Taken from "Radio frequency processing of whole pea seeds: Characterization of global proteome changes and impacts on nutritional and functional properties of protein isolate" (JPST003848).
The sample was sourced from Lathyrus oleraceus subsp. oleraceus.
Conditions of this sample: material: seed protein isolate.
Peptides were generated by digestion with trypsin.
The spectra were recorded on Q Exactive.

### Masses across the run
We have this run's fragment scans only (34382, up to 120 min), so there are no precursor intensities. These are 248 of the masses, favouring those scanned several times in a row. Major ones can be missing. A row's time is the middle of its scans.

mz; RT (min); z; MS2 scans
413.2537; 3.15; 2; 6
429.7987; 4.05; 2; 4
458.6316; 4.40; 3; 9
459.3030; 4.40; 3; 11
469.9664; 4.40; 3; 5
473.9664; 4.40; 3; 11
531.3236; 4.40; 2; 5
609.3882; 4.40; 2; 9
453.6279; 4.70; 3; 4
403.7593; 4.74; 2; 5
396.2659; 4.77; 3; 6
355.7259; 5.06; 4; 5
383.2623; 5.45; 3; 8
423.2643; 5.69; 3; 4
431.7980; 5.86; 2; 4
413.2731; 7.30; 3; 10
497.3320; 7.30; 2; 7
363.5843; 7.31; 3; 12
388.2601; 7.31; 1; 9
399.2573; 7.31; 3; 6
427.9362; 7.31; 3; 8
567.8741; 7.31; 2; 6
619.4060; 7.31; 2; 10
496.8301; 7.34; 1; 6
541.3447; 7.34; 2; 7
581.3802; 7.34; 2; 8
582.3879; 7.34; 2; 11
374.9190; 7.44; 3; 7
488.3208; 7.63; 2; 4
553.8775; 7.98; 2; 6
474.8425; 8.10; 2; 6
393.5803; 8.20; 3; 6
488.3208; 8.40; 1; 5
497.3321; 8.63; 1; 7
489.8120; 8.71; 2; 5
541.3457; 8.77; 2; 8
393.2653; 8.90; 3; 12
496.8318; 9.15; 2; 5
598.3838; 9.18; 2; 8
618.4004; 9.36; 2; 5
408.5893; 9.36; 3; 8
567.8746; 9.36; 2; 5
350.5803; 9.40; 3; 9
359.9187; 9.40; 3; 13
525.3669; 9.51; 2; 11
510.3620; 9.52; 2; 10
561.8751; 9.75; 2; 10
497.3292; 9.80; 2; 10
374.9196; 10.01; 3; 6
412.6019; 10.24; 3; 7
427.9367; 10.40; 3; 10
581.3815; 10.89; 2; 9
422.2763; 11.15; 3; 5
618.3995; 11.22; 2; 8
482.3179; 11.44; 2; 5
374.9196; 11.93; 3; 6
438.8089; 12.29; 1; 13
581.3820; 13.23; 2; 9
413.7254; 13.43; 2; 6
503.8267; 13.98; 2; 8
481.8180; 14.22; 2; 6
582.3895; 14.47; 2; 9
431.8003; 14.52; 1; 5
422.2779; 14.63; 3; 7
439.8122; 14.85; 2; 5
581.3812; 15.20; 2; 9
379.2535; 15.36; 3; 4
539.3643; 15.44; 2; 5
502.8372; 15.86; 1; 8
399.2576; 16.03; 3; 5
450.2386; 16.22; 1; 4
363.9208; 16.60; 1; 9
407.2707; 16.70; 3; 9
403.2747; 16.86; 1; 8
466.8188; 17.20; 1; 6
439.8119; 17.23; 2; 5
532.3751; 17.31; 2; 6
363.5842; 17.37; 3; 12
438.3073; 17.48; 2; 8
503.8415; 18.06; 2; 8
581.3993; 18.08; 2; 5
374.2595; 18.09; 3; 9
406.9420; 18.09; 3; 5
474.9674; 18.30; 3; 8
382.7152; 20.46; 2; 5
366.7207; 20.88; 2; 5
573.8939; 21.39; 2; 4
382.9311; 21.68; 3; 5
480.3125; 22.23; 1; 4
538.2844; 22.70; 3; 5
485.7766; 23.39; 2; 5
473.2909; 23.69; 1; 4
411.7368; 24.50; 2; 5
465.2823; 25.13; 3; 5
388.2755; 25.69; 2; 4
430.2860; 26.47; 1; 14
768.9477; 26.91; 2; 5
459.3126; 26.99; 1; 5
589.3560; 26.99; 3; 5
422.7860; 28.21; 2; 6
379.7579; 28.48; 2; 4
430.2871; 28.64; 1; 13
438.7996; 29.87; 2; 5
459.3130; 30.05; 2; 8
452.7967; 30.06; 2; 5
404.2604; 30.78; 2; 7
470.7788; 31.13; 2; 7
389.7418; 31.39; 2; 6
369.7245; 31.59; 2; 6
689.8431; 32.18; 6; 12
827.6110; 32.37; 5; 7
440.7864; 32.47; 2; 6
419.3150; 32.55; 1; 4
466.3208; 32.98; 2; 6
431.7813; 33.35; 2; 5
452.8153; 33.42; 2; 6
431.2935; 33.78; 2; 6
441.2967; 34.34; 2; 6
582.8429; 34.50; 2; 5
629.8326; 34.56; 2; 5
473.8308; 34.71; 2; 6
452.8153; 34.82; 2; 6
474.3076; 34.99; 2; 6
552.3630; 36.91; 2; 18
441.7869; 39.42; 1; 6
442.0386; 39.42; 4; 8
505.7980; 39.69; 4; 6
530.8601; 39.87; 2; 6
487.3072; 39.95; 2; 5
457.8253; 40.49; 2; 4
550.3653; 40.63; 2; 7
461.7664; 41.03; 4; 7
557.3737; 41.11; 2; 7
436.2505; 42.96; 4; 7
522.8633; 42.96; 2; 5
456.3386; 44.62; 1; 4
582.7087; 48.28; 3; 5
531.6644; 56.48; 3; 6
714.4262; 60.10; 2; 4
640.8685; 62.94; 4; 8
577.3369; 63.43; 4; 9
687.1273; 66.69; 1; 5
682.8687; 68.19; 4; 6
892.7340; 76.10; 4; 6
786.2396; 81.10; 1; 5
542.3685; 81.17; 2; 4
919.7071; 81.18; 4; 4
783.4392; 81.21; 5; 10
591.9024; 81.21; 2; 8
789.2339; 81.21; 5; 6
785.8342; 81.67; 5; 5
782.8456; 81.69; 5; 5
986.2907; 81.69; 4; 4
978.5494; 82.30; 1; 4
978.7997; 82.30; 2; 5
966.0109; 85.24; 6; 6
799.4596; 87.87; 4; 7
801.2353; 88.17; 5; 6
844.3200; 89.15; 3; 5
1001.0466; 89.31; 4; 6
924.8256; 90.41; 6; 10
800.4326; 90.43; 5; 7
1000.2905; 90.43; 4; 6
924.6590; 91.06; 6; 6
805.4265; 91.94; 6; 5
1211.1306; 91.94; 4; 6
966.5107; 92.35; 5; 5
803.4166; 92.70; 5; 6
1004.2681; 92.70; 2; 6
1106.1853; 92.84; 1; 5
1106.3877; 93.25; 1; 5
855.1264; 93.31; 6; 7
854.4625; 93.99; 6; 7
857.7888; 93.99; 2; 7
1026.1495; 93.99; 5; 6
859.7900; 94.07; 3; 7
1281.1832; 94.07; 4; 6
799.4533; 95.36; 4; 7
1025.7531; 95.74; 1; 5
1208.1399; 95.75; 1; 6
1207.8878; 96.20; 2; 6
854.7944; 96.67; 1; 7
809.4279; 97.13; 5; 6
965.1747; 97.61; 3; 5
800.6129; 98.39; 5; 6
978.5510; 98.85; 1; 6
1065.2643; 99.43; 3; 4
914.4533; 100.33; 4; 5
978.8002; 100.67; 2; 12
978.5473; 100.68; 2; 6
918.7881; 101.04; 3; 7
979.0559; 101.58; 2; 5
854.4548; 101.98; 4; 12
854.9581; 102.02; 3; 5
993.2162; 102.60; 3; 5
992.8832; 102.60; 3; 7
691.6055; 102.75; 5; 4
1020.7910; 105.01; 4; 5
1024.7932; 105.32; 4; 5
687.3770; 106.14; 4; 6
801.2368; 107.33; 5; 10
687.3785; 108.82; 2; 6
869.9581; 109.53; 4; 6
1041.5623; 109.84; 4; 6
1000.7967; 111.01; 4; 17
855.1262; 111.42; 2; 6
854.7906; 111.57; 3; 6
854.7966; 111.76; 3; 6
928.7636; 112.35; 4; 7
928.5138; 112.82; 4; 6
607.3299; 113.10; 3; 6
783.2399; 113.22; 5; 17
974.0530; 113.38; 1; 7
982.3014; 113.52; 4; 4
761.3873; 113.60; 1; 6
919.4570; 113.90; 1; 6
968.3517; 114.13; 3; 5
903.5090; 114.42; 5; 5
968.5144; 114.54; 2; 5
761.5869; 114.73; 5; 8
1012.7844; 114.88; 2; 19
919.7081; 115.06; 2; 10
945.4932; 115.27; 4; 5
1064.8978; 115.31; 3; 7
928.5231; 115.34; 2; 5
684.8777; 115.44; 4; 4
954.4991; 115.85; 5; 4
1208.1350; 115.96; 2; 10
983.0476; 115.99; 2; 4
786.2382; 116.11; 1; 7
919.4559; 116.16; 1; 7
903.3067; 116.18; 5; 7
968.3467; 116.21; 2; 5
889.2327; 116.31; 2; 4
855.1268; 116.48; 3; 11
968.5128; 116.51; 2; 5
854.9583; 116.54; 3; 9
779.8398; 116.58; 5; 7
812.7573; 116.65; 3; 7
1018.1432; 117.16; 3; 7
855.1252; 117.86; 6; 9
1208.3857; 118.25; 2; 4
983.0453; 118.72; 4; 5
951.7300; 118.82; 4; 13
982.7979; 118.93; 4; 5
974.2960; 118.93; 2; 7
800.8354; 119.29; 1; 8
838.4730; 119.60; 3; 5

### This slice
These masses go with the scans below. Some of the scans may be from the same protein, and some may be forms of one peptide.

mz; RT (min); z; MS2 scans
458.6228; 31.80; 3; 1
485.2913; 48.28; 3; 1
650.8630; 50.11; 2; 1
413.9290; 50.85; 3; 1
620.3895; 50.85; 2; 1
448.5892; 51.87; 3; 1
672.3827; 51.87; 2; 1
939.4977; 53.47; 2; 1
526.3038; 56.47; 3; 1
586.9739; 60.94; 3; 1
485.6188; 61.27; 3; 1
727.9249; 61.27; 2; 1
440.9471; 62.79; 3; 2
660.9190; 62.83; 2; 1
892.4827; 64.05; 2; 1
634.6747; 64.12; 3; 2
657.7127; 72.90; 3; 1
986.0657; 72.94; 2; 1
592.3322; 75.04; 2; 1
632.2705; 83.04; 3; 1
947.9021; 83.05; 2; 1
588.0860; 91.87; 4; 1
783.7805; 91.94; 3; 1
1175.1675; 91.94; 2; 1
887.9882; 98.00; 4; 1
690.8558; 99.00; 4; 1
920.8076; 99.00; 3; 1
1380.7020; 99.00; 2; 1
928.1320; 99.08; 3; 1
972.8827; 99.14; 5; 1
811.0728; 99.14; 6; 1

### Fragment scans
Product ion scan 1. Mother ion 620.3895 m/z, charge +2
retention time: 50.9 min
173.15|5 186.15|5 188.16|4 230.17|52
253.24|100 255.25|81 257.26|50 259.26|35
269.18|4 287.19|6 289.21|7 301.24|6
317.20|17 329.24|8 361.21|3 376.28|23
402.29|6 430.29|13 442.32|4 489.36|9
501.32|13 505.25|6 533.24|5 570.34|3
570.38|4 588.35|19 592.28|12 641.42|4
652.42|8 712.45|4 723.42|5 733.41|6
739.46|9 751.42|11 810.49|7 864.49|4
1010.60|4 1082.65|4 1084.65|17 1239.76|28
Best match: [TMT6plex]-SLASYIK[TMT6plex], very strong
Source protein: Aminopeptidase (KIW84_051242, A0A9D4WJM1)
Ions assigned: 230.17 tag ion; 376.28 y1+; 588.35 b4+; 317.20 b1+; 430.29 b2+; 501.32 b3+; 751.42 b5+; 739.46 y4+; 489.36 y2+; 652.42 y3+; 810.49 y5+; 289.21 a1+; 402.29 a2+; 733.41 b5-H2O+; 723.42 a5+; 570.34 b4-H2O+

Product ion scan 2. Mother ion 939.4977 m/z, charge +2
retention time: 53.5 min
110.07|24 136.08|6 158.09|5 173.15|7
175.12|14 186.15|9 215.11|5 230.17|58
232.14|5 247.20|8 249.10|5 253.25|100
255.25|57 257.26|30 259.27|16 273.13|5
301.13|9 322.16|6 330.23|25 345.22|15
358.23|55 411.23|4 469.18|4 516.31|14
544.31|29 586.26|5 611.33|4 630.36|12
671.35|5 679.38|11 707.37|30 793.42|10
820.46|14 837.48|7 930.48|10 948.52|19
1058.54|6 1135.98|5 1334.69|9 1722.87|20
Best match: [TMT6plex]-QWYLQHYGVEIGR, very strong
Source protein: 40S ribosomal protein S8 (KIW84_046117, A0A9D4XLY2)
Ions assigned: 230.17 tag ion; 358.23 b1+; 707.37 b3+; 544.31 b2+; 330.23 a1+; 110.07 imm(H); 948.52 b5+; 345.22 y3+; 175.12 y1+; 516.31 a2+; 820.46 b4+; 630.36 y6+; 679.38 a3+; 930.48 y8+; 793.42 y7+; 301.13 internal-HY; 1334.69 y11+; 1058.54 y9+; 136.08 imm(Y); 273.13 internal-HY-CO; 232.14 y2+; 215.11 y2-NH3+; 158.09 y1-NH3+

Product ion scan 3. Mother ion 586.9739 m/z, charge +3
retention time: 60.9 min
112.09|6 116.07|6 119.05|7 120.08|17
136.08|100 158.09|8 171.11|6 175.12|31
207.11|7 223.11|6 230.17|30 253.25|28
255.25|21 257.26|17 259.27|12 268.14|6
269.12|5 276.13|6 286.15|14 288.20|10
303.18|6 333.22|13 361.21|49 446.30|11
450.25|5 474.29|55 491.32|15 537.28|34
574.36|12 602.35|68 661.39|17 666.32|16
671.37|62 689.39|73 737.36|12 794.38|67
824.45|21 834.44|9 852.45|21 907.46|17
Best match: [TMT6plex]-MLQSYLGAESFQR, very strong
Source protein: Aminopeptidase (KIW84_051242, A0A9D4WJM1)
Ions assigned: 136.08 imm(Y); 689.39 b4+; 602.35 b3+; 794.38 y7+; 671.37 b4-H2O+; 474.29 b2+; 361.21 b1+; 537.28 y4+; 175.12 y1+; 230.17 tag ion; 824.45 a5+; 852.45 b5+; 120.08 imm(F); 661.39 a4+; 907.46 y8+; 666.32 y5+; 286.15 y2-NH3+; 333.22 a1+; 574.36 a3+; 737.36 y6+; 446.30 a2+; 834.44 b5-H2O+; 158.09 y1-NH3+; 171.11 internal-LG; 112.09 imm(R-NH3); 303.18 y2+; 276.13 internal-FQ; 450.25 y3+

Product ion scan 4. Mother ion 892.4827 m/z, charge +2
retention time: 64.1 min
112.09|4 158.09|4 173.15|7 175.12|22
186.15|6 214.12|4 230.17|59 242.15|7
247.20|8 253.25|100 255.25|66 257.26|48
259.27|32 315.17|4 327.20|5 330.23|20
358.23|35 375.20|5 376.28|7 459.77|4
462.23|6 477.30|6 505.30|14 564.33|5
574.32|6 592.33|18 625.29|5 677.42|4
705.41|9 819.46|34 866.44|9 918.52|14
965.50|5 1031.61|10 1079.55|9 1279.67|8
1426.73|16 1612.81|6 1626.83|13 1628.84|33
Best match: [TMT6plex]-QFSINVLQYSAER, very strong
Source protein: Aminopeptidase (KIW84_051242, A0A9D4WJM1)
Ions assigned: 230.17 tag ion; 358.23 b1+; 819.46 b5+; 175.12 y1+; 330.23 a1+; 592.33 b3+; 1426.73 y12+; 505.30 b2+; 918.52 b6+; 1031.61 b7+; 866.44 y7+; 1079.55 y9+; 705.41 b4+; 1279.67 y11+; 477.30 a2+; 574.32 b3-H2O+; 462.23 y4+; 327.20 internal-INV; 564.33 a3+; 965.50 y8+; 625.29 y5+; 375.20 y3+; 677.42 a4+; 112.09 imm(R-NH3); 158.09 y1-NH3+; 315.17 internal-SIN

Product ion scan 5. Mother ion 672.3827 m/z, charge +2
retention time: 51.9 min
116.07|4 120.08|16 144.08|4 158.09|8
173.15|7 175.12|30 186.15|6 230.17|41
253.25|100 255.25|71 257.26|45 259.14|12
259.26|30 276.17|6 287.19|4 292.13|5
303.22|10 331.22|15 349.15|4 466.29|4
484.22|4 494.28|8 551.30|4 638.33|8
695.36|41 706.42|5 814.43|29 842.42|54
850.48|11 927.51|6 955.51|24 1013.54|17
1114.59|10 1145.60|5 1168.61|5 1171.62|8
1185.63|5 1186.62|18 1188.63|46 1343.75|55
Best match: [TMT6plex]-TYGSGFLITR, very strong
Source protein: Aminopeptidase (KIW84_051242, A0A9D4WJM1)
Ions assigned: 1343.75 precursor+; 842.42 b6+; 230.17 tag ion; 695.36 b5+; 175.12 y1+; 814.43 a6+; 955.51 b7+; 1013.54 y9+; 120.08 imm(F); 331.22 b1+; 259.14 y2-NH3+; 850.48 y8+; 303.22 a1+; 494.28 b2+; 158.09 y1-NH3+; 638.33 b4+; 927.51 a7+; 276.17 y2+; 706.42 y6+; 292.13 internal-SGF; 551.30 b3+; 349.15 internal-GSGF; 466.29 a2+

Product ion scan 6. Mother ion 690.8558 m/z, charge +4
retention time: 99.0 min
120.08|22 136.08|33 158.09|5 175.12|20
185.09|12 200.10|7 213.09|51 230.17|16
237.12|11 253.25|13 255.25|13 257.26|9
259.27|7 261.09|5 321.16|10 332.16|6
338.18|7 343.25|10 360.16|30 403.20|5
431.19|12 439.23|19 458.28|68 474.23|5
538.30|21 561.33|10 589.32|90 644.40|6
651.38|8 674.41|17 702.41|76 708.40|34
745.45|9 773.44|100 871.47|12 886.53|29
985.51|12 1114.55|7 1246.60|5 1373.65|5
Best match: [TMT6plex]-LDMIAIPDFAAGAMENYGLVTYR, very strong
Source protein: Aminopeptidase (KIW84_051242, A0A9D4WJM1)
Ions assigned: 773.44 b5+; 589.32 b3+; 702.41 b4+; 458.28 b2+; 213.09 internal-PD; 708.40 y6+; 136.08 imm(Y); 360.16 internal-PDF; 886.53 b6+; 120.08 imm(F); 538.30 y4+; 175.12 y1+; 439.23 y3+; 674.41 a4+; 230.17 tag ion; 431.19 internal-DMIA; 985.51 y8+; 185.09 internal-PD-CO; 871.47 y7+; 321.16 y2-NH3+; 561.33 a3+; 343.25 b1+; 745.45 a5+; 651.38 y5+; 338.18 y2+; 200.10 internal-AAG; 1114.55 y9+; 1373.65 y12+; 261.09 internal-ME; 158.09 y1-NH3+

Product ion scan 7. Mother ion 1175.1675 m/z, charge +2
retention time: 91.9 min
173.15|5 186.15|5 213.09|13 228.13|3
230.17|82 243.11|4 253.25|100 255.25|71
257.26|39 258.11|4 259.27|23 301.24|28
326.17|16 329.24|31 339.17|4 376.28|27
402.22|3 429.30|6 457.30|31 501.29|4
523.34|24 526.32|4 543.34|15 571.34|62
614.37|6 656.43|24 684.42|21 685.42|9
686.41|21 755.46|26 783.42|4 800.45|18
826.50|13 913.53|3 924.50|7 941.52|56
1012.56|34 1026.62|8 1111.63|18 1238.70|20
Best match: [TMT6plex]-VQNIAADAVPDLLNYFK[TMT6plex], very strong
Source protein: Aminopeptidase (KIW84_051242, A0A9D4WJM1)
Ions assigned: 230.17 tag ion; 571.34 b3+; 941.52 b7+; 1012.56 b8+; 329.24 b1+; 457.30 b2+; 301.24 a1+; 376.28 y1+; 755.46 b5+; 523.34 y2+; 656.43 a4+; 686.41 y3+; 684.42 b4+; 1238.70 y8+; 1111.63 b9+; 800.45 y4+; 326.17 internal-PDL; 543.34 a3+; 826.50 b6+; 213.09 internal-PD; 1026.62 y6+; 924.50 b7-NH3+; 429.30 a2+; 258.11 internal-AAD; 783.42 y4-NH3+; 243.11 internal-QN; 913.53 y5+; 228.13 internal-NI

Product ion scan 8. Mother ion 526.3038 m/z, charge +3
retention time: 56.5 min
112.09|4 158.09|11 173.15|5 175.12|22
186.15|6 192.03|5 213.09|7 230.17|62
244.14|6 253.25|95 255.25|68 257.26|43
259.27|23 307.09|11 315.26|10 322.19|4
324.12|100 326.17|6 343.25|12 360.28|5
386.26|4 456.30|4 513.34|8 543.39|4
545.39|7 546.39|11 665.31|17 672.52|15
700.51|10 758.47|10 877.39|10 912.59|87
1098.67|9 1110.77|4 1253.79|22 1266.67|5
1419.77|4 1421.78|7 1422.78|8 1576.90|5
Best match: [+229.1629]-LK[+229.1629]PDLIDC[+45.9877]R, strong
Source protein: Aminopeptidase (KIW84_051242, A0A9D4WJM1)
Ions assigned: 324.12 y2+; 912.59 b4+; 230.17 tag ion; 1253.79 b7+; 175.12 y1+; 665.31 y5+; 672.52 a2+; 343.25 b1+; 158.09 y1-NH3+; 307.09 y2-NH3+; 315.26 a1+; 877.39 y7+; 700.51 b2+; 513.34 b5++; 213.09 internal-PD; 326.17 internal-PDL; 1576.90 precursor+; 112.09 imm(R-NH3)

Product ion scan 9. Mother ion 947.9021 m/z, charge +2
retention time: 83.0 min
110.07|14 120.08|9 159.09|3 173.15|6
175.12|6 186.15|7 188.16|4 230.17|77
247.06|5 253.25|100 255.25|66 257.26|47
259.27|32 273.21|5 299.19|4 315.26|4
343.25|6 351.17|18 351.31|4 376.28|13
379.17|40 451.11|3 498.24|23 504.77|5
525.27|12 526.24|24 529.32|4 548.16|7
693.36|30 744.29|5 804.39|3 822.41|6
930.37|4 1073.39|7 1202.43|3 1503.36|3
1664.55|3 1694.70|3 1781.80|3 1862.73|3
Best match: [+229.1629]-C[+45.9877]FPC[+45.9877]WDEPAC[+45.9877]K[+229.1629], strong
Source protein: Aminopeptidase (KIW84_051242, A0A9D4WJM1)
Ions assigned: 230.17 tag ion; 379.17 b1+; 693.36 y4+; 526.24 b2+; 498.24 a2+; 351.17 a1+; 376.28 y1+; 525.27 y2+; 120.08 imm(F); 548.16 internal-PC[+45.9877]WD; 1073.39 b6+; 822.41 y5+; 1202.43 b7+; 804.39 y5-H2O+; 451.11 internal-C[+45.9877]WD; 159.09 imm(W)

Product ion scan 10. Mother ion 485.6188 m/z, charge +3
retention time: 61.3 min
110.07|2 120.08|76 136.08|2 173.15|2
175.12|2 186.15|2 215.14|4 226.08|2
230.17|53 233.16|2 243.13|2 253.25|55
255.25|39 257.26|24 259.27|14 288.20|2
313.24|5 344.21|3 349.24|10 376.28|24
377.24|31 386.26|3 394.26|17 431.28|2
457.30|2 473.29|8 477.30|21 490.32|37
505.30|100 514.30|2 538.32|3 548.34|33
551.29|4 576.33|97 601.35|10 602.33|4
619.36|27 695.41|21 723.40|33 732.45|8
Best match: [TMT6plex]-FQAFLENK[TMT6plex], very strong
Source protein: Aminopeptidase (KIW84_051242, A0A9D4WJM1)
Ions assigned: 505.30 b2+; 576.33 b3+; 120.08 imm(F); 230.17 tag ion; 490.32 y2+; 723.40 b4+; 548.34 a3+; 377.24 b1+; 619.36 y3+; 376.28 y1+; 695.41 a4+; 477.30 a2+; 349.24 a1+; 601.35 y3-H2O+; 473.29 y2-NH3+; 732.45 y4+; 215.14 internal-LE-CO; 602.33 y3-NH3+; 243.13 internal-LE

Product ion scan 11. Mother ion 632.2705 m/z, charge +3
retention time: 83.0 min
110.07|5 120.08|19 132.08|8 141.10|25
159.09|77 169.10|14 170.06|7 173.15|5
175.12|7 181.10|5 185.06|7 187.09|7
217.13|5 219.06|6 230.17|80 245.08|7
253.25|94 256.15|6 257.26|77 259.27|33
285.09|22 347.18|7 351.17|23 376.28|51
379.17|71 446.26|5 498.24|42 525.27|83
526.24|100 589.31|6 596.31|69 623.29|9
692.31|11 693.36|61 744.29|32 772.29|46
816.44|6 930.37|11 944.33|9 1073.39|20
The same neutral mass as scan 9, in a different charge state and at about the same time. The peaks in common include that scan's b1+, b2+, b6+, y1+, y2+ and y4+.
Best match: [+229.1629]-C[+45.9877]FPC[+45.9877]WDEPAC[+45.9877]K[+229.1629], strong
Source protein: Aminopeptidase (KIW84_051242, A0A9D4WJM1)
Ions assigned: 526.24 b2+; 525.27 y2+; 230.17 tag ion; 159.09 imm(W); 379.17 b1+; 596.31 y3+; 693.36 y4+; 376.28 y1+; 772.29 b4+; 498.24 a2+; 744.29 a4+; 141.10 internal-PA-CO; 351.17 a1+; 1073.39 b6+; 120.08 imm(F); 169.10 internal-PA; 623.29 b3+; 347.18 y4++; 245.08 internal-DE

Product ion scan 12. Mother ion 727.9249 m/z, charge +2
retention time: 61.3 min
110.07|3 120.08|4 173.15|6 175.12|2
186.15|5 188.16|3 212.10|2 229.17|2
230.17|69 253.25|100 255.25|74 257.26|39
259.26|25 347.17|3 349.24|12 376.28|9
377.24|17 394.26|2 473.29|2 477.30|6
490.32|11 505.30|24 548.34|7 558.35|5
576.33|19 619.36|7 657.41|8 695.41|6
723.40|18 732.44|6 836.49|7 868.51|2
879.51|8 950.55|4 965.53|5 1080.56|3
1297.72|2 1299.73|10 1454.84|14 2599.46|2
Same neutral mass as scan 10, in a different charge state and at about the same time. Recurring here: that scan's b1+, b2+, b3+, b4+, y1+, y2+, y3+ and y4+.
Best match: [TMT6plex]-FQAFLENK[TMT6plex], very strong
Source protein: Aminopeptidase (KIW84_051242, A0A9D4WJM1)
Ions assigned: 230.17 tag ion; 505.30 b2+; 576.33 b3+; 723.40 b4+; 377.24 b1+; 1454.84 precursor+; 349.24 a1+; 490.32 y2+; 376.28 y1+; 879.51 y5+; 836.49 b5+; 619.36 y3+; 548.34 a3+; 695.41 a4+; 732.44 y4+; 477.30 a2+; 965.53 b6+; 120.08 imm(F); 950.55 y6+; 347.17 internal-QAF; 473.29 y2-NH3+

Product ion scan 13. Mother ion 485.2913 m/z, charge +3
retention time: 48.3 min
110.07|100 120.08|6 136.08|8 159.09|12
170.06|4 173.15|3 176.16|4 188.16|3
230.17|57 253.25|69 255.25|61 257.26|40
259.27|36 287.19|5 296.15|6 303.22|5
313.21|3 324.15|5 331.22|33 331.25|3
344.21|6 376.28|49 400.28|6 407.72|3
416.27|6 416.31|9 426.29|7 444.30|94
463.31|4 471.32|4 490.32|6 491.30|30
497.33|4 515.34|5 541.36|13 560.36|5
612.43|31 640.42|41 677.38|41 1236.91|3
Best match: [TMT6plex]-TLPVHWDK[TMT6plex], very strong
Source protein: AD domain-containing protein (KIW84_043762, A0A9D4XG25)
Ions assigned: 110.07 imm(H); 444.30 b2+; 230.17 tag ion; 376.28 y1+; 640.42 b4+; 677.38 y3+; 331.22 b1+; 612.43 a4+; 491.30 y2+; 541.36 b3+; 159.09 imm(W); 416.31 a2+; 426.29 b2-H2O+; 296.15 internal-HW-CO; 303.22 a1+; 324.15 internal-HW; 407.72 y4++

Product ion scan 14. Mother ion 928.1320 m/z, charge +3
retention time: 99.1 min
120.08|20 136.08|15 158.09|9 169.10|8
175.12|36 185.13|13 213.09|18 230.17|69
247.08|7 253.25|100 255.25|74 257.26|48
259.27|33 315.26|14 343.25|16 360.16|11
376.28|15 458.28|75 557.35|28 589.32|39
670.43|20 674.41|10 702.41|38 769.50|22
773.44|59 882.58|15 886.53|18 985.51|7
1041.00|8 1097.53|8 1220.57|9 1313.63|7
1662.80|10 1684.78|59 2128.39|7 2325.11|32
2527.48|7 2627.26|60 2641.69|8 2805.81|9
Best match: [TMT6plex]-LDMIAIPDFAAGAMENYGLVTYR + a sodium ion in place of a proton (+21.982 Da) (site open), weak
Source protein: Aminopeptidase (KIW84_051242, A0A9D4WJM1), if the peptide is right
Ions assigned: 458.28 b2+; 230.17 tag ion; 773.44 b5+; 589.32 b3+; 702.41 b4+; 175.12 y1+; 2325.11 y21+; 120.08 imm(F); 886.53 b6+; 343.25 b1+; 136.08 imm(Y); 315.26 a1+; 360.16 internal-DMI; 674.41 a4+; 1662.80 y15+; 158.09 y1-NH3+; 1220.57 y22++; 1041.00 y19++; 1097.53 y20++; 985.51 y8+

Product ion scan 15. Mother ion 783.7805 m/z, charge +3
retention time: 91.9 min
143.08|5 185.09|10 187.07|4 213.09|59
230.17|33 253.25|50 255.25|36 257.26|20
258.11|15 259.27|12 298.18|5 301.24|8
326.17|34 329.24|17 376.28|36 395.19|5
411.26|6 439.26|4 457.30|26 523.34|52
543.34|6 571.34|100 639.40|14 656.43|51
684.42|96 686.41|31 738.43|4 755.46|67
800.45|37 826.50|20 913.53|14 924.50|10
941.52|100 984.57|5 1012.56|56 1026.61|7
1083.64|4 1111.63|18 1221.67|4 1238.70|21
Same neutral mass as scan 7, in a different charge state and at about the same time. Shared peaks include that scan's b9+, y1+, y2+, y3+, y4+, y5+, y6+ and y8+.
Best match: [TMT6plex]-VQNIAADAVPDLLNYFK[TMT6plex], very strong
Source protein: Aminopeptidase (KIW84_051242, A0A9D4WJM1)
Ions assigned: 571.34 b3+; 941.52 b7+; 684.42 b4+; 755.46 b5+; 213.09 internal-PD; 1012.56 b8+; 523.34 y2+; 656.43 a4+; 800.45 y4+; 376.28 y1+; 326.17 internal-PDL; 230.17 tag ion; 686.41 y3+; 457.30 b2+; 1238.70 y8+; 826.50 b6+; 1111.63 b9+; 329.24 b1+; 258.11 internal-AAD; 913.53 y5+; 924.50 b7-NH3+; 185.09 internal-PD-CO; 301.24 a1+; 1026.61 y6+; 543.34 a3+; 143.08 internal-AA; 984.57 a8+; 1083.64 a9+; 439.26 internal-PDLL; 1221.67 y8-NH3+; 738.43 b5-NH3+; 187.07 internal-AD

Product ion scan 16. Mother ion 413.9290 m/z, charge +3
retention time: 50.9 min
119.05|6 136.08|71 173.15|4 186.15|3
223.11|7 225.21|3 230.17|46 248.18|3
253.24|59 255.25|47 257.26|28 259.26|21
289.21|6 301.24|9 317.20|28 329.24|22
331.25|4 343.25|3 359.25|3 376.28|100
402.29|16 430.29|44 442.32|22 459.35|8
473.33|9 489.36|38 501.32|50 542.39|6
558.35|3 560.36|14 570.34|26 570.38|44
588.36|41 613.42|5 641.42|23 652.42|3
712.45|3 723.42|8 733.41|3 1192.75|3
Same neutral mass as scan 1, at another charge and at about the same time. Recurring here: that scan's b1+, b2+, b3+, b4+, y1+, y2+ and y3+.
Best match: [TMT6plex]-SLASYIK[TMT6plex], very strong
Source protein: Aminopeptidase (KIW84_051242, A0A9D4WJM1)
Ions assigned: 376.28 y1+; 136.08 imm(Y); 501.32 b3+; 230.17 tag ion; 430.29 b2+; 588.36 b4+; 489.36 y2+; 317.20 b1+; 570.34 b4-H2O+; 402.29 a2+; 560.36 a4+; 473.33 a3+; 289.21 a1+; 359.25 y1-NH3+; 652.42 y3+; 733.41 b5-H2O+

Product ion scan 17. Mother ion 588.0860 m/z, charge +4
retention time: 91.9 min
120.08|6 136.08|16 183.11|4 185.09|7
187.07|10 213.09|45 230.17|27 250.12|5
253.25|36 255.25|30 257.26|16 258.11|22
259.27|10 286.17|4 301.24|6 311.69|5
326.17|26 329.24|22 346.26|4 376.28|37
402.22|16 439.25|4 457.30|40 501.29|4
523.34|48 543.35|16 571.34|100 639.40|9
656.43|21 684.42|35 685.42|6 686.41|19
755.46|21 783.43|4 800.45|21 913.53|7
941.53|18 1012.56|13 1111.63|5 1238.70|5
The same neutral mass as scan 15, at another charge and at about the same time. The peaks in common include that scan's b8+, b9+, y1+, y2+, y3+, y4+, y5+ and y8+.
Best match: [TMT6plex]-VQNIAADAVPDLLNYFK[TMT6plex], very strong
Source protein: Aminopeptidase (KIW84_051242, A0A9D4WJM1)
Ions assigned: 571.34 b3+; 523.34 y2+; 213.09 internal-PD; 457.30 b2+; 376.28 y1+; 684.42 b4+; 230.17 tag ion; 326.17 internal-PDL; 258.11 internal-AAD; 329.24 b1+; 656.43 a4+; 800.45 y4+; 755.46 b5+; 686.41 y3+; 941.53 b7+; 543.35 a3+; 136.08 imm(Y); 1012.56 b8+; 187.07 internal-AD; 913.53 y5+; 185.09 internal-PD-CO; 120.08 imm(F); 301.24 a1+; 1238.70 y8+; 1111.63 b9+; 783.43 y4-NH3+; 439.25 internal-PDLL

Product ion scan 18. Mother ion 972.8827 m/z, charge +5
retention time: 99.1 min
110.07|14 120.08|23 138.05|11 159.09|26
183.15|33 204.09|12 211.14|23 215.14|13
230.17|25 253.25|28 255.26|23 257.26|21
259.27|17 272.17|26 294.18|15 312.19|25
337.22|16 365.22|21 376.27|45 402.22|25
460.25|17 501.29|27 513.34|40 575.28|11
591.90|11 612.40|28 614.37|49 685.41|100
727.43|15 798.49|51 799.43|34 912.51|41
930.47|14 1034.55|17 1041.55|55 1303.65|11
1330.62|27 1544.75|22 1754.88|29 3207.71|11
Best match: [+229.1629]-VNNQNLEFDQSQFLSSGAQGEGQWIVPITLC[+45.9877]FGSYDVHK[+229.1629], strong
Source protein: Aminopeptidase (KIW84_051242, A0A9D4WJM1)
Ions assigned: 1041.55 b7+; 376.27 y1+; 912.51 b6+; 513.34 y2+; 799.43 b5+; 183.15 internal-PI-CO; 1754.88 y13+; 612.40 y3+; 1330.62 y9+; 159.09 imm(W); 312.19 internal-PIT; 230.17 tag ion; 120.08 imm(F); 211.14 internal-PI; 1544.75 y11+; 1034.55 y7+; 727.43 y4+; 294.18 internal-PIT-H2O; 110.07 imm(H); 215.14 internal-IT; 1303.65 b9+

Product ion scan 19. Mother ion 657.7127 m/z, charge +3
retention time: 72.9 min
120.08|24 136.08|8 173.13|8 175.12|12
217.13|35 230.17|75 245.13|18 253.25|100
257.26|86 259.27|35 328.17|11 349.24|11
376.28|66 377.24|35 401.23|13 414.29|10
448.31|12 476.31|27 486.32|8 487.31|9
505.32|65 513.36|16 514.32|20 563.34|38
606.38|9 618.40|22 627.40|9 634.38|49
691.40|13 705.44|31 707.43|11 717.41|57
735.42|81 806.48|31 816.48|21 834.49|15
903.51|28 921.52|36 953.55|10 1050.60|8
Best match: [TMT6plex]-FVSATVSPFTSLEK[TMT6plex], very strong
Source protein: Aminopeptidase (KIW84_051242, A0A9D4WJM1)
Ions assigned: 735.42 b5+; 230.17 tag ion; 376.28 y1+; 505.32 y2+; 717.41 b5-H2O+; 634.38 b4+; 563.34 b3+; 921.52 b7+; 217.13 internal-PF-CO; 377.24 b1+; 705.44 y4+; 806.48 y5+; 903.51 b7-H2O+; 476.31 b2+; 120.08 imm(F); 618.40 y3+; 816.48 b6-H2O+; 245.13 internal-PF; 834.49 b6+; 448.31 a2+; 707.43 a5+; 349.24 a1+; 953.55 y6+; 487.31 y2-H2O+; 606.38 a4+; 1050.60 y7+

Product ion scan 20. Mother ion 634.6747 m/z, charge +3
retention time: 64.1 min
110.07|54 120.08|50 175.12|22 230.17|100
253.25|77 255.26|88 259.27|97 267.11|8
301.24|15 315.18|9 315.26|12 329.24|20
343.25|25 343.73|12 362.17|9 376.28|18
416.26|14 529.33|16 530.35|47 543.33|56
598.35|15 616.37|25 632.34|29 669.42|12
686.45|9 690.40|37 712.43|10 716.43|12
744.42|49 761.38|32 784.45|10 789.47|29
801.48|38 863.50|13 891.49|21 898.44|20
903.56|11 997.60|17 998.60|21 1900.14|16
Best match: [TMT6plex]-IWSQFLHESEAGLR, very strong
Source protein: Aminopeptidase (KIW84_051242, A0A9D4WJM1)
Ions assigned: 230.17 tag ion; 110.07 imm(H); 120.08 imm(F); 744.42 b4+; 761.38 y7+; 632.34 y6+; 343.25 b1+; 616.37 b3+; 175.12 y1+; 891.49 b5+; 898.44 y8+; 529.33 b2+; 598.35 b3-H2O+; 416.26 y4+; 863.50 a5+; 315.26 a1+; 716.43 a4+

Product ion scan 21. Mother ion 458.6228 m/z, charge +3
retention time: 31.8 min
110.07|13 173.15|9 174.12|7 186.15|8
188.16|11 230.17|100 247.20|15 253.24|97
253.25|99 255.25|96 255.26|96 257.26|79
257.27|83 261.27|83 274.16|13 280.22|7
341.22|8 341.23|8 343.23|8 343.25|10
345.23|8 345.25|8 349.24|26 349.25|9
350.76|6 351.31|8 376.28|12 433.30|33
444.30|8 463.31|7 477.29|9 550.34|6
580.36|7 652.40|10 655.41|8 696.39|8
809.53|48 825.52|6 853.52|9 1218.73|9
Best match: [TMT6plex]-K[TMT6plex]ILSPSDR, weak or [TMT6plex]-LPIRDSSK[TMT6plex], very weak
Source protein: Aminopeptidase (KIW84_051242, A0A9D4WJM1), if the peptide is right
Ions assigned (top candidate): 230.17 tag ion; 350.76 b2++

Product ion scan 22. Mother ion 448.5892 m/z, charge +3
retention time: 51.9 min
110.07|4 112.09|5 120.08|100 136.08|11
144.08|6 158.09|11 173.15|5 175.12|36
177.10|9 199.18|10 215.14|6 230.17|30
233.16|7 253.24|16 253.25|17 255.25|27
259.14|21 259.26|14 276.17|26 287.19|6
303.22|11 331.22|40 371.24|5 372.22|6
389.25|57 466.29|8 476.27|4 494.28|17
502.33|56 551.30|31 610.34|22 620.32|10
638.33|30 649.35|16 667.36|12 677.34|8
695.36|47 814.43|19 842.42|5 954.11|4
The same neutral mass as scan 5, at another charge and at about the same time. The peaks in common include that scan's b1+, b2+, b3+, b4+, b5+, b6+, y1+ and y2+.
Best match: [TMT6plex]-TYGSGFLITR, very strong
Source protein: Aminopeptidase (KIW84_051242, A0A9D4WJM1)
Ions assigned: 120.08 imm(F); 389.25 y3+; 502.33 y4+; 695.36 b5+; 331.22 b1+; 175.12 y1+; 551.30 b3+; 230.17 tag ion; 638.33 b4+; 276.17 y2+; 610.34 a4+; 259.14 y2-NH3+; 814.43 a6+; 494.28 b2+; 667.36 a5+; 136.08 imm(Y); 158.09 y1-NH3+; 303.22 a1+; 620.32 b4-H2O+; 677.34 b5-H2O+; 466.29 a2+; 372.22 y3-NH3+; 215.14 internal-IT; 842.42 b6+; 371.24 y3-H2O+; 112.09 imm(R-NH3); 476.27 b2-H2O+

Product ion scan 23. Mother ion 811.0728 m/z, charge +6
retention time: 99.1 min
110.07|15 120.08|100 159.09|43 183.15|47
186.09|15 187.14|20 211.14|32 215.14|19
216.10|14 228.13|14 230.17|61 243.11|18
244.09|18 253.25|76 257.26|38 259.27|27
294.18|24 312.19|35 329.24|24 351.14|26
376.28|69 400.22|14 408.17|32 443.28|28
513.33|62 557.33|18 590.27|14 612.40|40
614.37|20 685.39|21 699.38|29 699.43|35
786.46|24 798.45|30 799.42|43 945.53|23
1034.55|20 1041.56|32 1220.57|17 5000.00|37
Best match: [+229.1629]-VNNQNLEFDQSQFLSSGAQGEGQWIVPITLC[+45.9877]FGSYDVHK[+229.1629] isolated at M+1, strong
Source protein: Aminopeptidase (KIW84_051242, A0A9D4WJM1)
Ions assigned: 120.08 imm(F); 376.28 y1+; 513.33 y2+; 230.17 tag ion; 183.15 internal-PI-CO; 159.09 imm(W); 799.42 b5+; 612.40 y3+; 312.19 internal-PIT; 211.14 internal-PI; 1041.56 b7+; 443.28 b2+; 294.18 internal-PIT-H2O; 329.24 b1+; 685.39 b4+; 187.14 internal-IT-CO; 1034.55 y7+; 215.14 internal-IT; 557.33 b3+; 244.09 internal-DQ; 110.07 imm(H); 186.09 internal-QG; 216.10 internal-QS; 228.13 internal-NL

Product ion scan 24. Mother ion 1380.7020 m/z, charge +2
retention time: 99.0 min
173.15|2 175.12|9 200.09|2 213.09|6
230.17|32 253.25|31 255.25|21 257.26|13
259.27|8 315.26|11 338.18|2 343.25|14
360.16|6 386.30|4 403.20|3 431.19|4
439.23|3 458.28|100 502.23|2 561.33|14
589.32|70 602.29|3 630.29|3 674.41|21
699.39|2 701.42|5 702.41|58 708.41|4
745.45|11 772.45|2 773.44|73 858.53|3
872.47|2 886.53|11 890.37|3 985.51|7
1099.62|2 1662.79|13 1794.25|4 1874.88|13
Same neutral mass as scan 6, in a different charge state and at about the same time. Shared peaks include that scan's b4+, b5+, b6+, y1+, y2+, y3+, y6+ and y8+.
Best match: [TMT6plex]-LDMIAIPDFAAGAMENYGLVTYR, very strong
Source protein: Aminopeptidase (KIW84_051242, A0A9D4WJM1)
Ions assigned: 458.28 b2+; 773.44 b5+; 589.32 b3+; 702.41 b4+; 230.17 tag ion; 674.41 a4+; 343.25 b1+; 561.33 a3+; 1662.79 y15+; 1874.88 y17+; 745.45 a5+; 886.53 b6+; 315.26 a1+; 175.12 y1+; 985.51 y8+; 213.09 internal-PD; 360.16 internal-DMI; 708.41 y6+; 431.19 internal-DMIA; 439.23 y3+; 858.53 a6+; 502.23 internal-PDFAA; 338.18 y2+

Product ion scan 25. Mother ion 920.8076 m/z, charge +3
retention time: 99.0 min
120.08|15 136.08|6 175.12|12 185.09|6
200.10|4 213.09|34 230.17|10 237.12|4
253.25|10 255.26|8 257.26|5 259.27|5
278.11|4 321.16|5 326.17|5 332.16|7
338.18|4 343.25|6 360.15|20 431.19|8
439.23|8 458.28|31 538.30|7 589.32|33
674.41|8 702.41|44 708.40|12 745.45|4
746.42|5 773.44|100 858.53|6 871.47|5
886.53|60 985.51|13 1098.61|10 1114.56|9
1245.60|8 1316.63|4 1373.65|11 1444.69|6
Same neutral mass as scan 6, at another charge and at about the same time. Recurring here: that scan's y2+, y3+, y4+, y6+, y7+, y8+, y9+ and y12+.
Best match: [TMT6plex]-LDMIAIPDFAAGAMENYGLVTYR, very strong
Source protein: Aminopeptidase (KIW84_051242, A0A9D4WJM1)
Ions assigned: 773.44 b5+; 886.53 b6+; 702.41 b4+; 213.09 internal-PD; 589.32 b3+; 458.28 b2+; 360.15 internal-PDF; 120.08 imm(F); 985.51 y8+; 708.40 y6+; 175.12 y1+; 1373.65 y12+; 230.17 tag ion; 1098.61 b8+; 1114.56 y9+; 439.23 y3+; 1245.60 y10+; 674.41 a4+; 431.19 internal-PDFA; 538.30 y4+; 136.08 imm(Y); 858.53 a6+; 343.25 b1+; 1444.69 y13+; 185.09 internal-PD-CO; 871.47 y7+; 321.16 y2-NH3+; 326.17 internal-IPD; 278.11 internal-NY; 338.18 y2+; 1316.63 y11+; 745.45 a5+; 200.10 internal-AAG

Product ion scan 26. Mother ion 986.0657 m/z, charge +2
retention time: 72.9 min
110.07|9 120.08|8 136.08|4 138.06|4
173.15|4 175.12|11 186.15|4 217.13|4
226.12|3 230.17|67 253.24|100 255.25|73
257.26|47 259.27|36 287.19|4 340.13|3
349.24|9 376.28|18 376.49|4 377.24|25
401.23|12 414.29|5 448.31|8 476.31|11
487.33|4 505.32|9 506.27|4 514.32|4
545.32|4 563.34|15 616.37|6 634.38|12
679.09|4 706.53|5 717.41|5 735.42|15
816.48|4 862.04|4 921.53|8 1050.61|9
Same neutral mass as scan 19, at another charge and at about the same time. Recurring here: that scan's b2+, b3+, b4+, b5+, b7+, y1+, y2+ and y7+.
Best match: [TMT6plex]-FVSATVSPFTSLEK[TMT6plex], very strong
Source protein: Aminopeptidase (KIW84_051242, A0A9D4WJM1)
Ions assigned: 230.17 tag ion; 377.24 b1+; 376.28 y1+; 563.34 b3+; 735.42 b5+; 634.38 b4+; 476.31 b2+; 505.32 y2+; 1050.61 y7+; 349.24 a1+; 921.53 b7+; 448.31 a2+; 120.08 imm(F); 616.37 b4-H2O+; 717.41 b5-H2O+; 816.48 b6-H2O+

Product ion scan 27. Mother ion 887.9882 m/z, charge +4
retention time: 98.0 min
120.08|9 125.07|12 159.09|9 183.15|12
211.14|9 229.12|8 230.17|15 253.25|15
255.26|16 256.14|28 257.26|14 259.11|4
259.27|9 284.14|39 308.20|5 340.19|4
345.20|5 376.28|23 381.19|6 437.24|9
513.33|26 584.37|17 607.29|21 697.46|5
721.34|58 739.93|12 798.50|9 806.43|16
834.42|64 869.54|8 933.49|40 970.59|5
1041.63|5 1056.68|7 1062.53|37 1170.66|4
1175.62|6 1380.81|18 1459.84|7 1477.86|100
Best match: [TMT6plex]-DFDNIVELQFGAPWPLPPLEATATLAHK[TMT6plex], very strong
Source protein: Plastid-lipid-associated protein 6 (KIW84_063637, A0A9D5A532)
Ions assigned: 1477.86 y12+; 834.42 b5+; 721.34 b4+; 933.49 b6+; 284.14 internal-PW; 1062.53 b7+; 256.14 internal-PW-CO; 513.33 y2+; 376.28 y1+; 607.29 b3+; 1380.81 y11+; 584.37 y3+; 806.43 a5+; 230.17 tag ion; 183.15 internal-PL-CO; 120.08 imm(F); 159.09 imm(W); 211.14 internal-PL; 437.24 internal-PPLE; 798.50 y5+; 229.12 internal-VE; 869.54 y6+; 1459.84 y12-H2O+; 1175.62 b8+; 381.19 internal-PWP; 1041.63 y8+; 308.20 internal-PLP; 345.20 b1+; 697.46 y4+; 970.59 y7+; 1170.66 y9+; 340.19 internal-PLE

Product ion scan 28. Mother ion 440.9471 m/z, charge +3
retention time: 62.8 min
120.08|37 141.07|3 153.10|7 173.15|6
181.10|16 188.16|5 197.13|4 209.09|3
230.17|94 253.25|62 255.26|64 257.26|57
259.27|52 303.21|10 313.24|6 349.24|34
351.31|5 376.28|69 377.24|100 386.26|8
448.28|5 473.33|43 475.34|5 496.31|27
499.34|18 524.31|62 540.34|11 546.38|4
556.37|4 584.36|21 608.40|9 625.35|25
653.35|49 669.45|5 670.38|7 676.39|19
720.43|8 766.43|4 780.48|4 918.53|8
Best match: [TMT6plex]-FALDVAVK[TMT6plex], very strong
Source protein: Aminopeptidase (KIW84_051242, A0A9D4WJM1)
Ions assigned: 377.24 b1+; 230.17 tag ion; 376.28 y1+; 120.08 imm(F); 349.24 a1+; 676.39 b4+; 448.28 b2+; 475.34 y2+; 546.38 y3+

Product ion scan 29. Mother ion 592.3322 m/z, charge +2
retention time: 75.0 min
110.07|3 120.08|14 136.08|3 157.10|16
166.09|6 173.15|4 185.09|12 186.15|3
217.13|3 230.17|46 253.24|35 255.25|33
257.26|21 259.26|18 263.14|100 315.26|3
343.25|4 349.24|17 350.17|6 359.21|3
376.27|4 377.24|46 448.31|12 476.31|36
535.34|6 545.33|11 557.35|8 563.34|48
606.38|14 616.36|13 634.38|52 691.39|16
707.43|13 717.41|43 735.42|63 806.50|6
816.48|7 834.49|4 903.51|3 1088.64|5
Relative to scan 19, the neutral mass is about 787.47 Da lighter. The peaks in common include that scan's b1+, b2+, b3+, b4+, b5+ and b6+. Moved by the same mass: scan 19's y6+ to 166.09 (y1+ here), y7+ to 263.14 (y2+ here).
Best match: [TMT6plex]-FVSATVSPF, very strong
Source protein: Aminopeptidase (KIW84_051242, A0A9D4WJM1)
Ions assigned: 263.14 y2+; 735.42 b5+; 634.38 b4+; 563.34 b3+; 377.24 b1+; 230.17 tag ion; 717.41 b5-H2O+; 476.31 b2+; 349.24 a1+; 157.10 internal-SP-CO; 120.08 imm(F); 606.38 a4+; 707.43 a5+; 616.36 b4-H2O+; 448.31 a2+; 185.09 internal-SP; 545.33 b3-H2O+; 816.48 b6-H2O+; 350.17 y3+; 166.09 y1+; 535.34 a3+; 806.50 a6+; 834.49 b6+; 903.51 b7-H2O+

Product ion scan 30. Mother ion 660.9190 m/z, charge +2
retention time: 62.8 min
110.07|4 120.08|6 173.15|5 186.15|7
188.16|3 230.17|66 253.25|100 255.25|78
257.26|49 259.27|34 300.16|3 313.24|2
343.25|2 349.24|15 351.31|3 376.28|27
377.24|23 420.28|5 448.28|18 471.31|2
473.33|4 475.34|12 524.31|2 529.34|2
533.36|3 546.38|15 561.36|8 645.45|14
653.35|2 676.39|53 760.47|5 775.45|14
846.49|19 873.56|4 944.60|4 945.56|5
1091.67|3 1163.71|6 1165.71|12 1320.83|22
Same neutral mass as scan 28, at another charge and at about the same time. Shared peaks include that scan's b1+, b2+, b4+, y1+, y2+ and y3+.
Best match: [TMT6plex]-FALDVAVK[TMT6plex], very strong
Source protein: Aminopeptidase (KIW84_051242, A0A9D4WJM1)
Ions assigned: 230.17 tag ion; 676.39 b4+; 376.28 y1+; 377.24 b1+; 1320.83 precursor+; 846.49 b6+; 448.28 b2+; 546.38 y3+; 349.24 a1+; 775.45 b5+; 645.45 y4+; 475.34 y2+; 561.36 b3+; 120.08 imm(F); 760.47 y5+; 420.28 a2+; 945.56 b7+; 944.60 y7+; 873.56 y6+; 300.16 internal-ALD; 533.36 a3+

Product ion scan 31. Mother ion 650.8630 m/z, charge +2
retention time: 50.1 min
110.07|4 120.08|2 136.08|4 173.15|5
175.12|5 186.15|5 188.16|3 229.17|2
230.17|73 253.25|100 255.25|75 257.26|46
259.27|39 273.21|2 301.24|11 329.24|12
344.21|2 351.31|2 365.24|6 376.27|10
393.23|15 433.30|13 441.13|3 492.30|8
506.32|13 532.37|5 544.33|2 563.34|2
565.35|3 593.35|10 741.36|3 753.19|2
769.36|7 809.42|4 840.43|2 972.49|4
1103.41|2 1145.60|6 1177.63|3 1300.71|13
Best match: [+229.1629]-VYC[+45.9877]QVGK[+229.1629], strong
Source protein: Aminopeptidase (KIW84_051242, A0A9D4WJM1)
Ions assigned: 230.17 tag ion; 433.30 y2+; 1300.71 precursor+; 329.24 b1+; 301.24 a1+; 376.27 y1+; 492.30 b2+; 769.36 b4+; 532.37 y3+; 136.08 imm(Y); 972.49 y6+; 809.42 y5+; 741.36 a4+

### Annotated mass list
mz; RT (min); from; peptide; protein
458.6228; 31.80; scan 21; [TMT6plex]-K[TMT6plex]ILSPSDR (only a guess); Aminopeptidase (A0A9D4WJM1), if the peptide is right
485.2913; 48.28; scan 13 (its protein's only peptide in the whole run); [TMT6plex]-TLPVHWDK[TMT6plex]; AD domain-containing protein (A0A9D4XG25) (rests on one peptide)
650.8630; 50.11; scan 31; [+229.1629]-VYC[+45.9877]QVGK[+229.1629]; Aminopeptidase (A0A9D4WJM1)
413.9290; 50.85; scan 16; [TMT6plex]-SLASYIK[TMT6plex]; Aminopeptidase (A0A9D4WJM1)
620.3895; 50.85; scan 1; [TMT6plex]-SLASYIK[TMT6plex]; Aminopeptidase (A0A9D4WJM1)
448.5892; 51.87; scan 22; [TMT6plex]-TYGSGFLITR; Aminopeptidase (A0A9D4WJM1)
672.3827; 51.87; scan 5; [TMT6plex]-TYGSGFLITR; Aminopeptidase (A0A9D4WJM1)
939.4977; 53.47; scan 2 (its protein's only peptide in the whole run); [TMT6plex]-QWYLQHYGVEIGR; 40S ribosomal protein S8 (A0A9D4XLY2) (rests on one peptide)
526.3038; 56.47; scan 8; [+229.1629]-LK[+229.1629]PDLIDC[+45.9877]R; Aminopeptidase (A0A9D4WJM1)
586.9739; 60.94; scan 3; [TMT6plex]-MLQSYLGAESFQR; Aminopeptidase (A0A9D4WJM1)
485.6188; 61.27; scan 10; [TMT6plex]-FQAFLENK[TMT6plex]; Aminopeptidase (A0A9D4WJM1)
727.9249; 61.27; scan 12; [TMT6plex]-FQAFLENK[TMT6plex]; Aminopeptidase (A0A9D4WJM1)
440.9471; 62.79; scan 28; [TMT6plex]-FALDVAVK[TMT6plex]; Aminopeptidase (A0A9D4WJM1)
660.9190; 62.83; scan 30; [TMT6plex]-FALDVAVK[TMT6plex]; Aminopeptidase (A0A9D4WJM1)
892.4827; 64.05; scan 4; [TMT6plex]-QFSINVLQYSAER; Aminopeptidase (A0A9D4WJM1)
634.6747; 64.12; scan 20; [TMT6plex]-IWSQFLHESEAGLR; Aminopeptidase (A0A9D4WJM1)
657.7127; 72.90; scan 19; [TMT6plex]-FVSATVSPFTSLEK[TMT6plex]; Aminopeptidase (A0A9D4WJM1)
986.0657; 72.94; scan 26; [TMT6plex]-FVSATVSPFTSLEK[TMT6plex]; Aminopeptidase (A0A9D4WJM1)
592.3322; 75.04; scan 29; [TMT6plex]-FVSATVSPF; Aminopeptidase (A0A9D4WJM1)
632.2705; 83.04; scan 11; [+229.1629]-C[+45.9877]FPC[+45.9877]WDEPAC[+45.9877]K[+229.1629]; Aminopeptidase (A0A9D4WJM1)
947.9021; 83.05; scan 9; [+229.1629]-C[+45.9877]FPC[+45.9877]WDEPAC[+45.9877]K[+229.1629]; Aminopeptidase (A0A9D4WJM1)
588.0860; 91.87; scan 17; [TMT6plex]-VQNIAADAVPDLLNYFK[TMT6plex]; Aminopeptidase (A0A9D4WJM1)
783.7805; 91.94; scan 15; [TMT6plex]-VQNIAADAVPDLLNYFK[TMT6plex]; Aminopeptidase (A0A9D4WJM1)
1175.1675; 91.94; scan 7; [TMT6plex]-VQNIAADAVPDLLNYFK[TMT6plex]; Aminopeptidase (A0A9D4WJM1)
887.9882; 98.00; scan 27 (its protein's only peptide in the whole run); [TMT6plex]-DFDNIVELQFGAPWPLPPLEATATLAHK[TMT6plex]; Plastid-lipid-associated protein 6 (A0A9D5A532) (rests on one peptide)
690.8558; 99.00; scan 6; [TMT6plex]-LDMIAIPDFAAGAMENYGLVTYR; Aminopeptidase (A0A9D4WJM1)
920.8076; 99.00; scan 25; [TMT6plex]-LDMIAIPDFAAGAMENYGLVTYR; Aminopeptidase (A0A9D4WJM1)
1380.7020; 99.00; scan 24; [TMT6plex]-LDMIAIPDFAAGAMENYGLVTYR; Aminopeptidase (A0A9D4WJM1)
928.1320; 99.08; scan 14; [TMT6plex]-LDMIAIPDFAAGAMENYGLVTYR with a sodium ion in place of a proton (+21.982 Da) (unlocalised) (only a guess); Aminopeptidase (A0A9D4WJM1), if the peptide is right
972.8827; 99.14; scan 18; [+229.1629]-VNNQNLEFDQSQFLSSGAQGEGQWIVPITLC[+45.9877]FGSYDVHK[+229.1629]; Aminopeptidase (A0A9D4WJM1)
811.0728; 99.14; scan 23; [+229.1629]-VNNQNLEFDQSQFLSSGAQGEGQWIVPITLC[+45.9877]FGSYDVHK[+229.1629] isolated at M+1; Aminopeptidase (A0A9D4WJM1)

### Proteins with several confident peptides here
- Scans 1, 3, 4, 5, 6, 7, 8, 9, 10, 11, 12, 15, 16, 17, 18, 19, 20, 22, 23, 24, 25, 26, 28, 29, 30 and 31: 15 peptides of Aminopeptidase (KIW84_051242, A0A9D4WJM1). These scans cover residues 75-83, 197-207, 275-281, 287-294, 312-334, 402-415, 453-472, 516-554, 666-695, 735-742 and 848-871 of its 926 residues. Scans 14 and 21 may belong here too.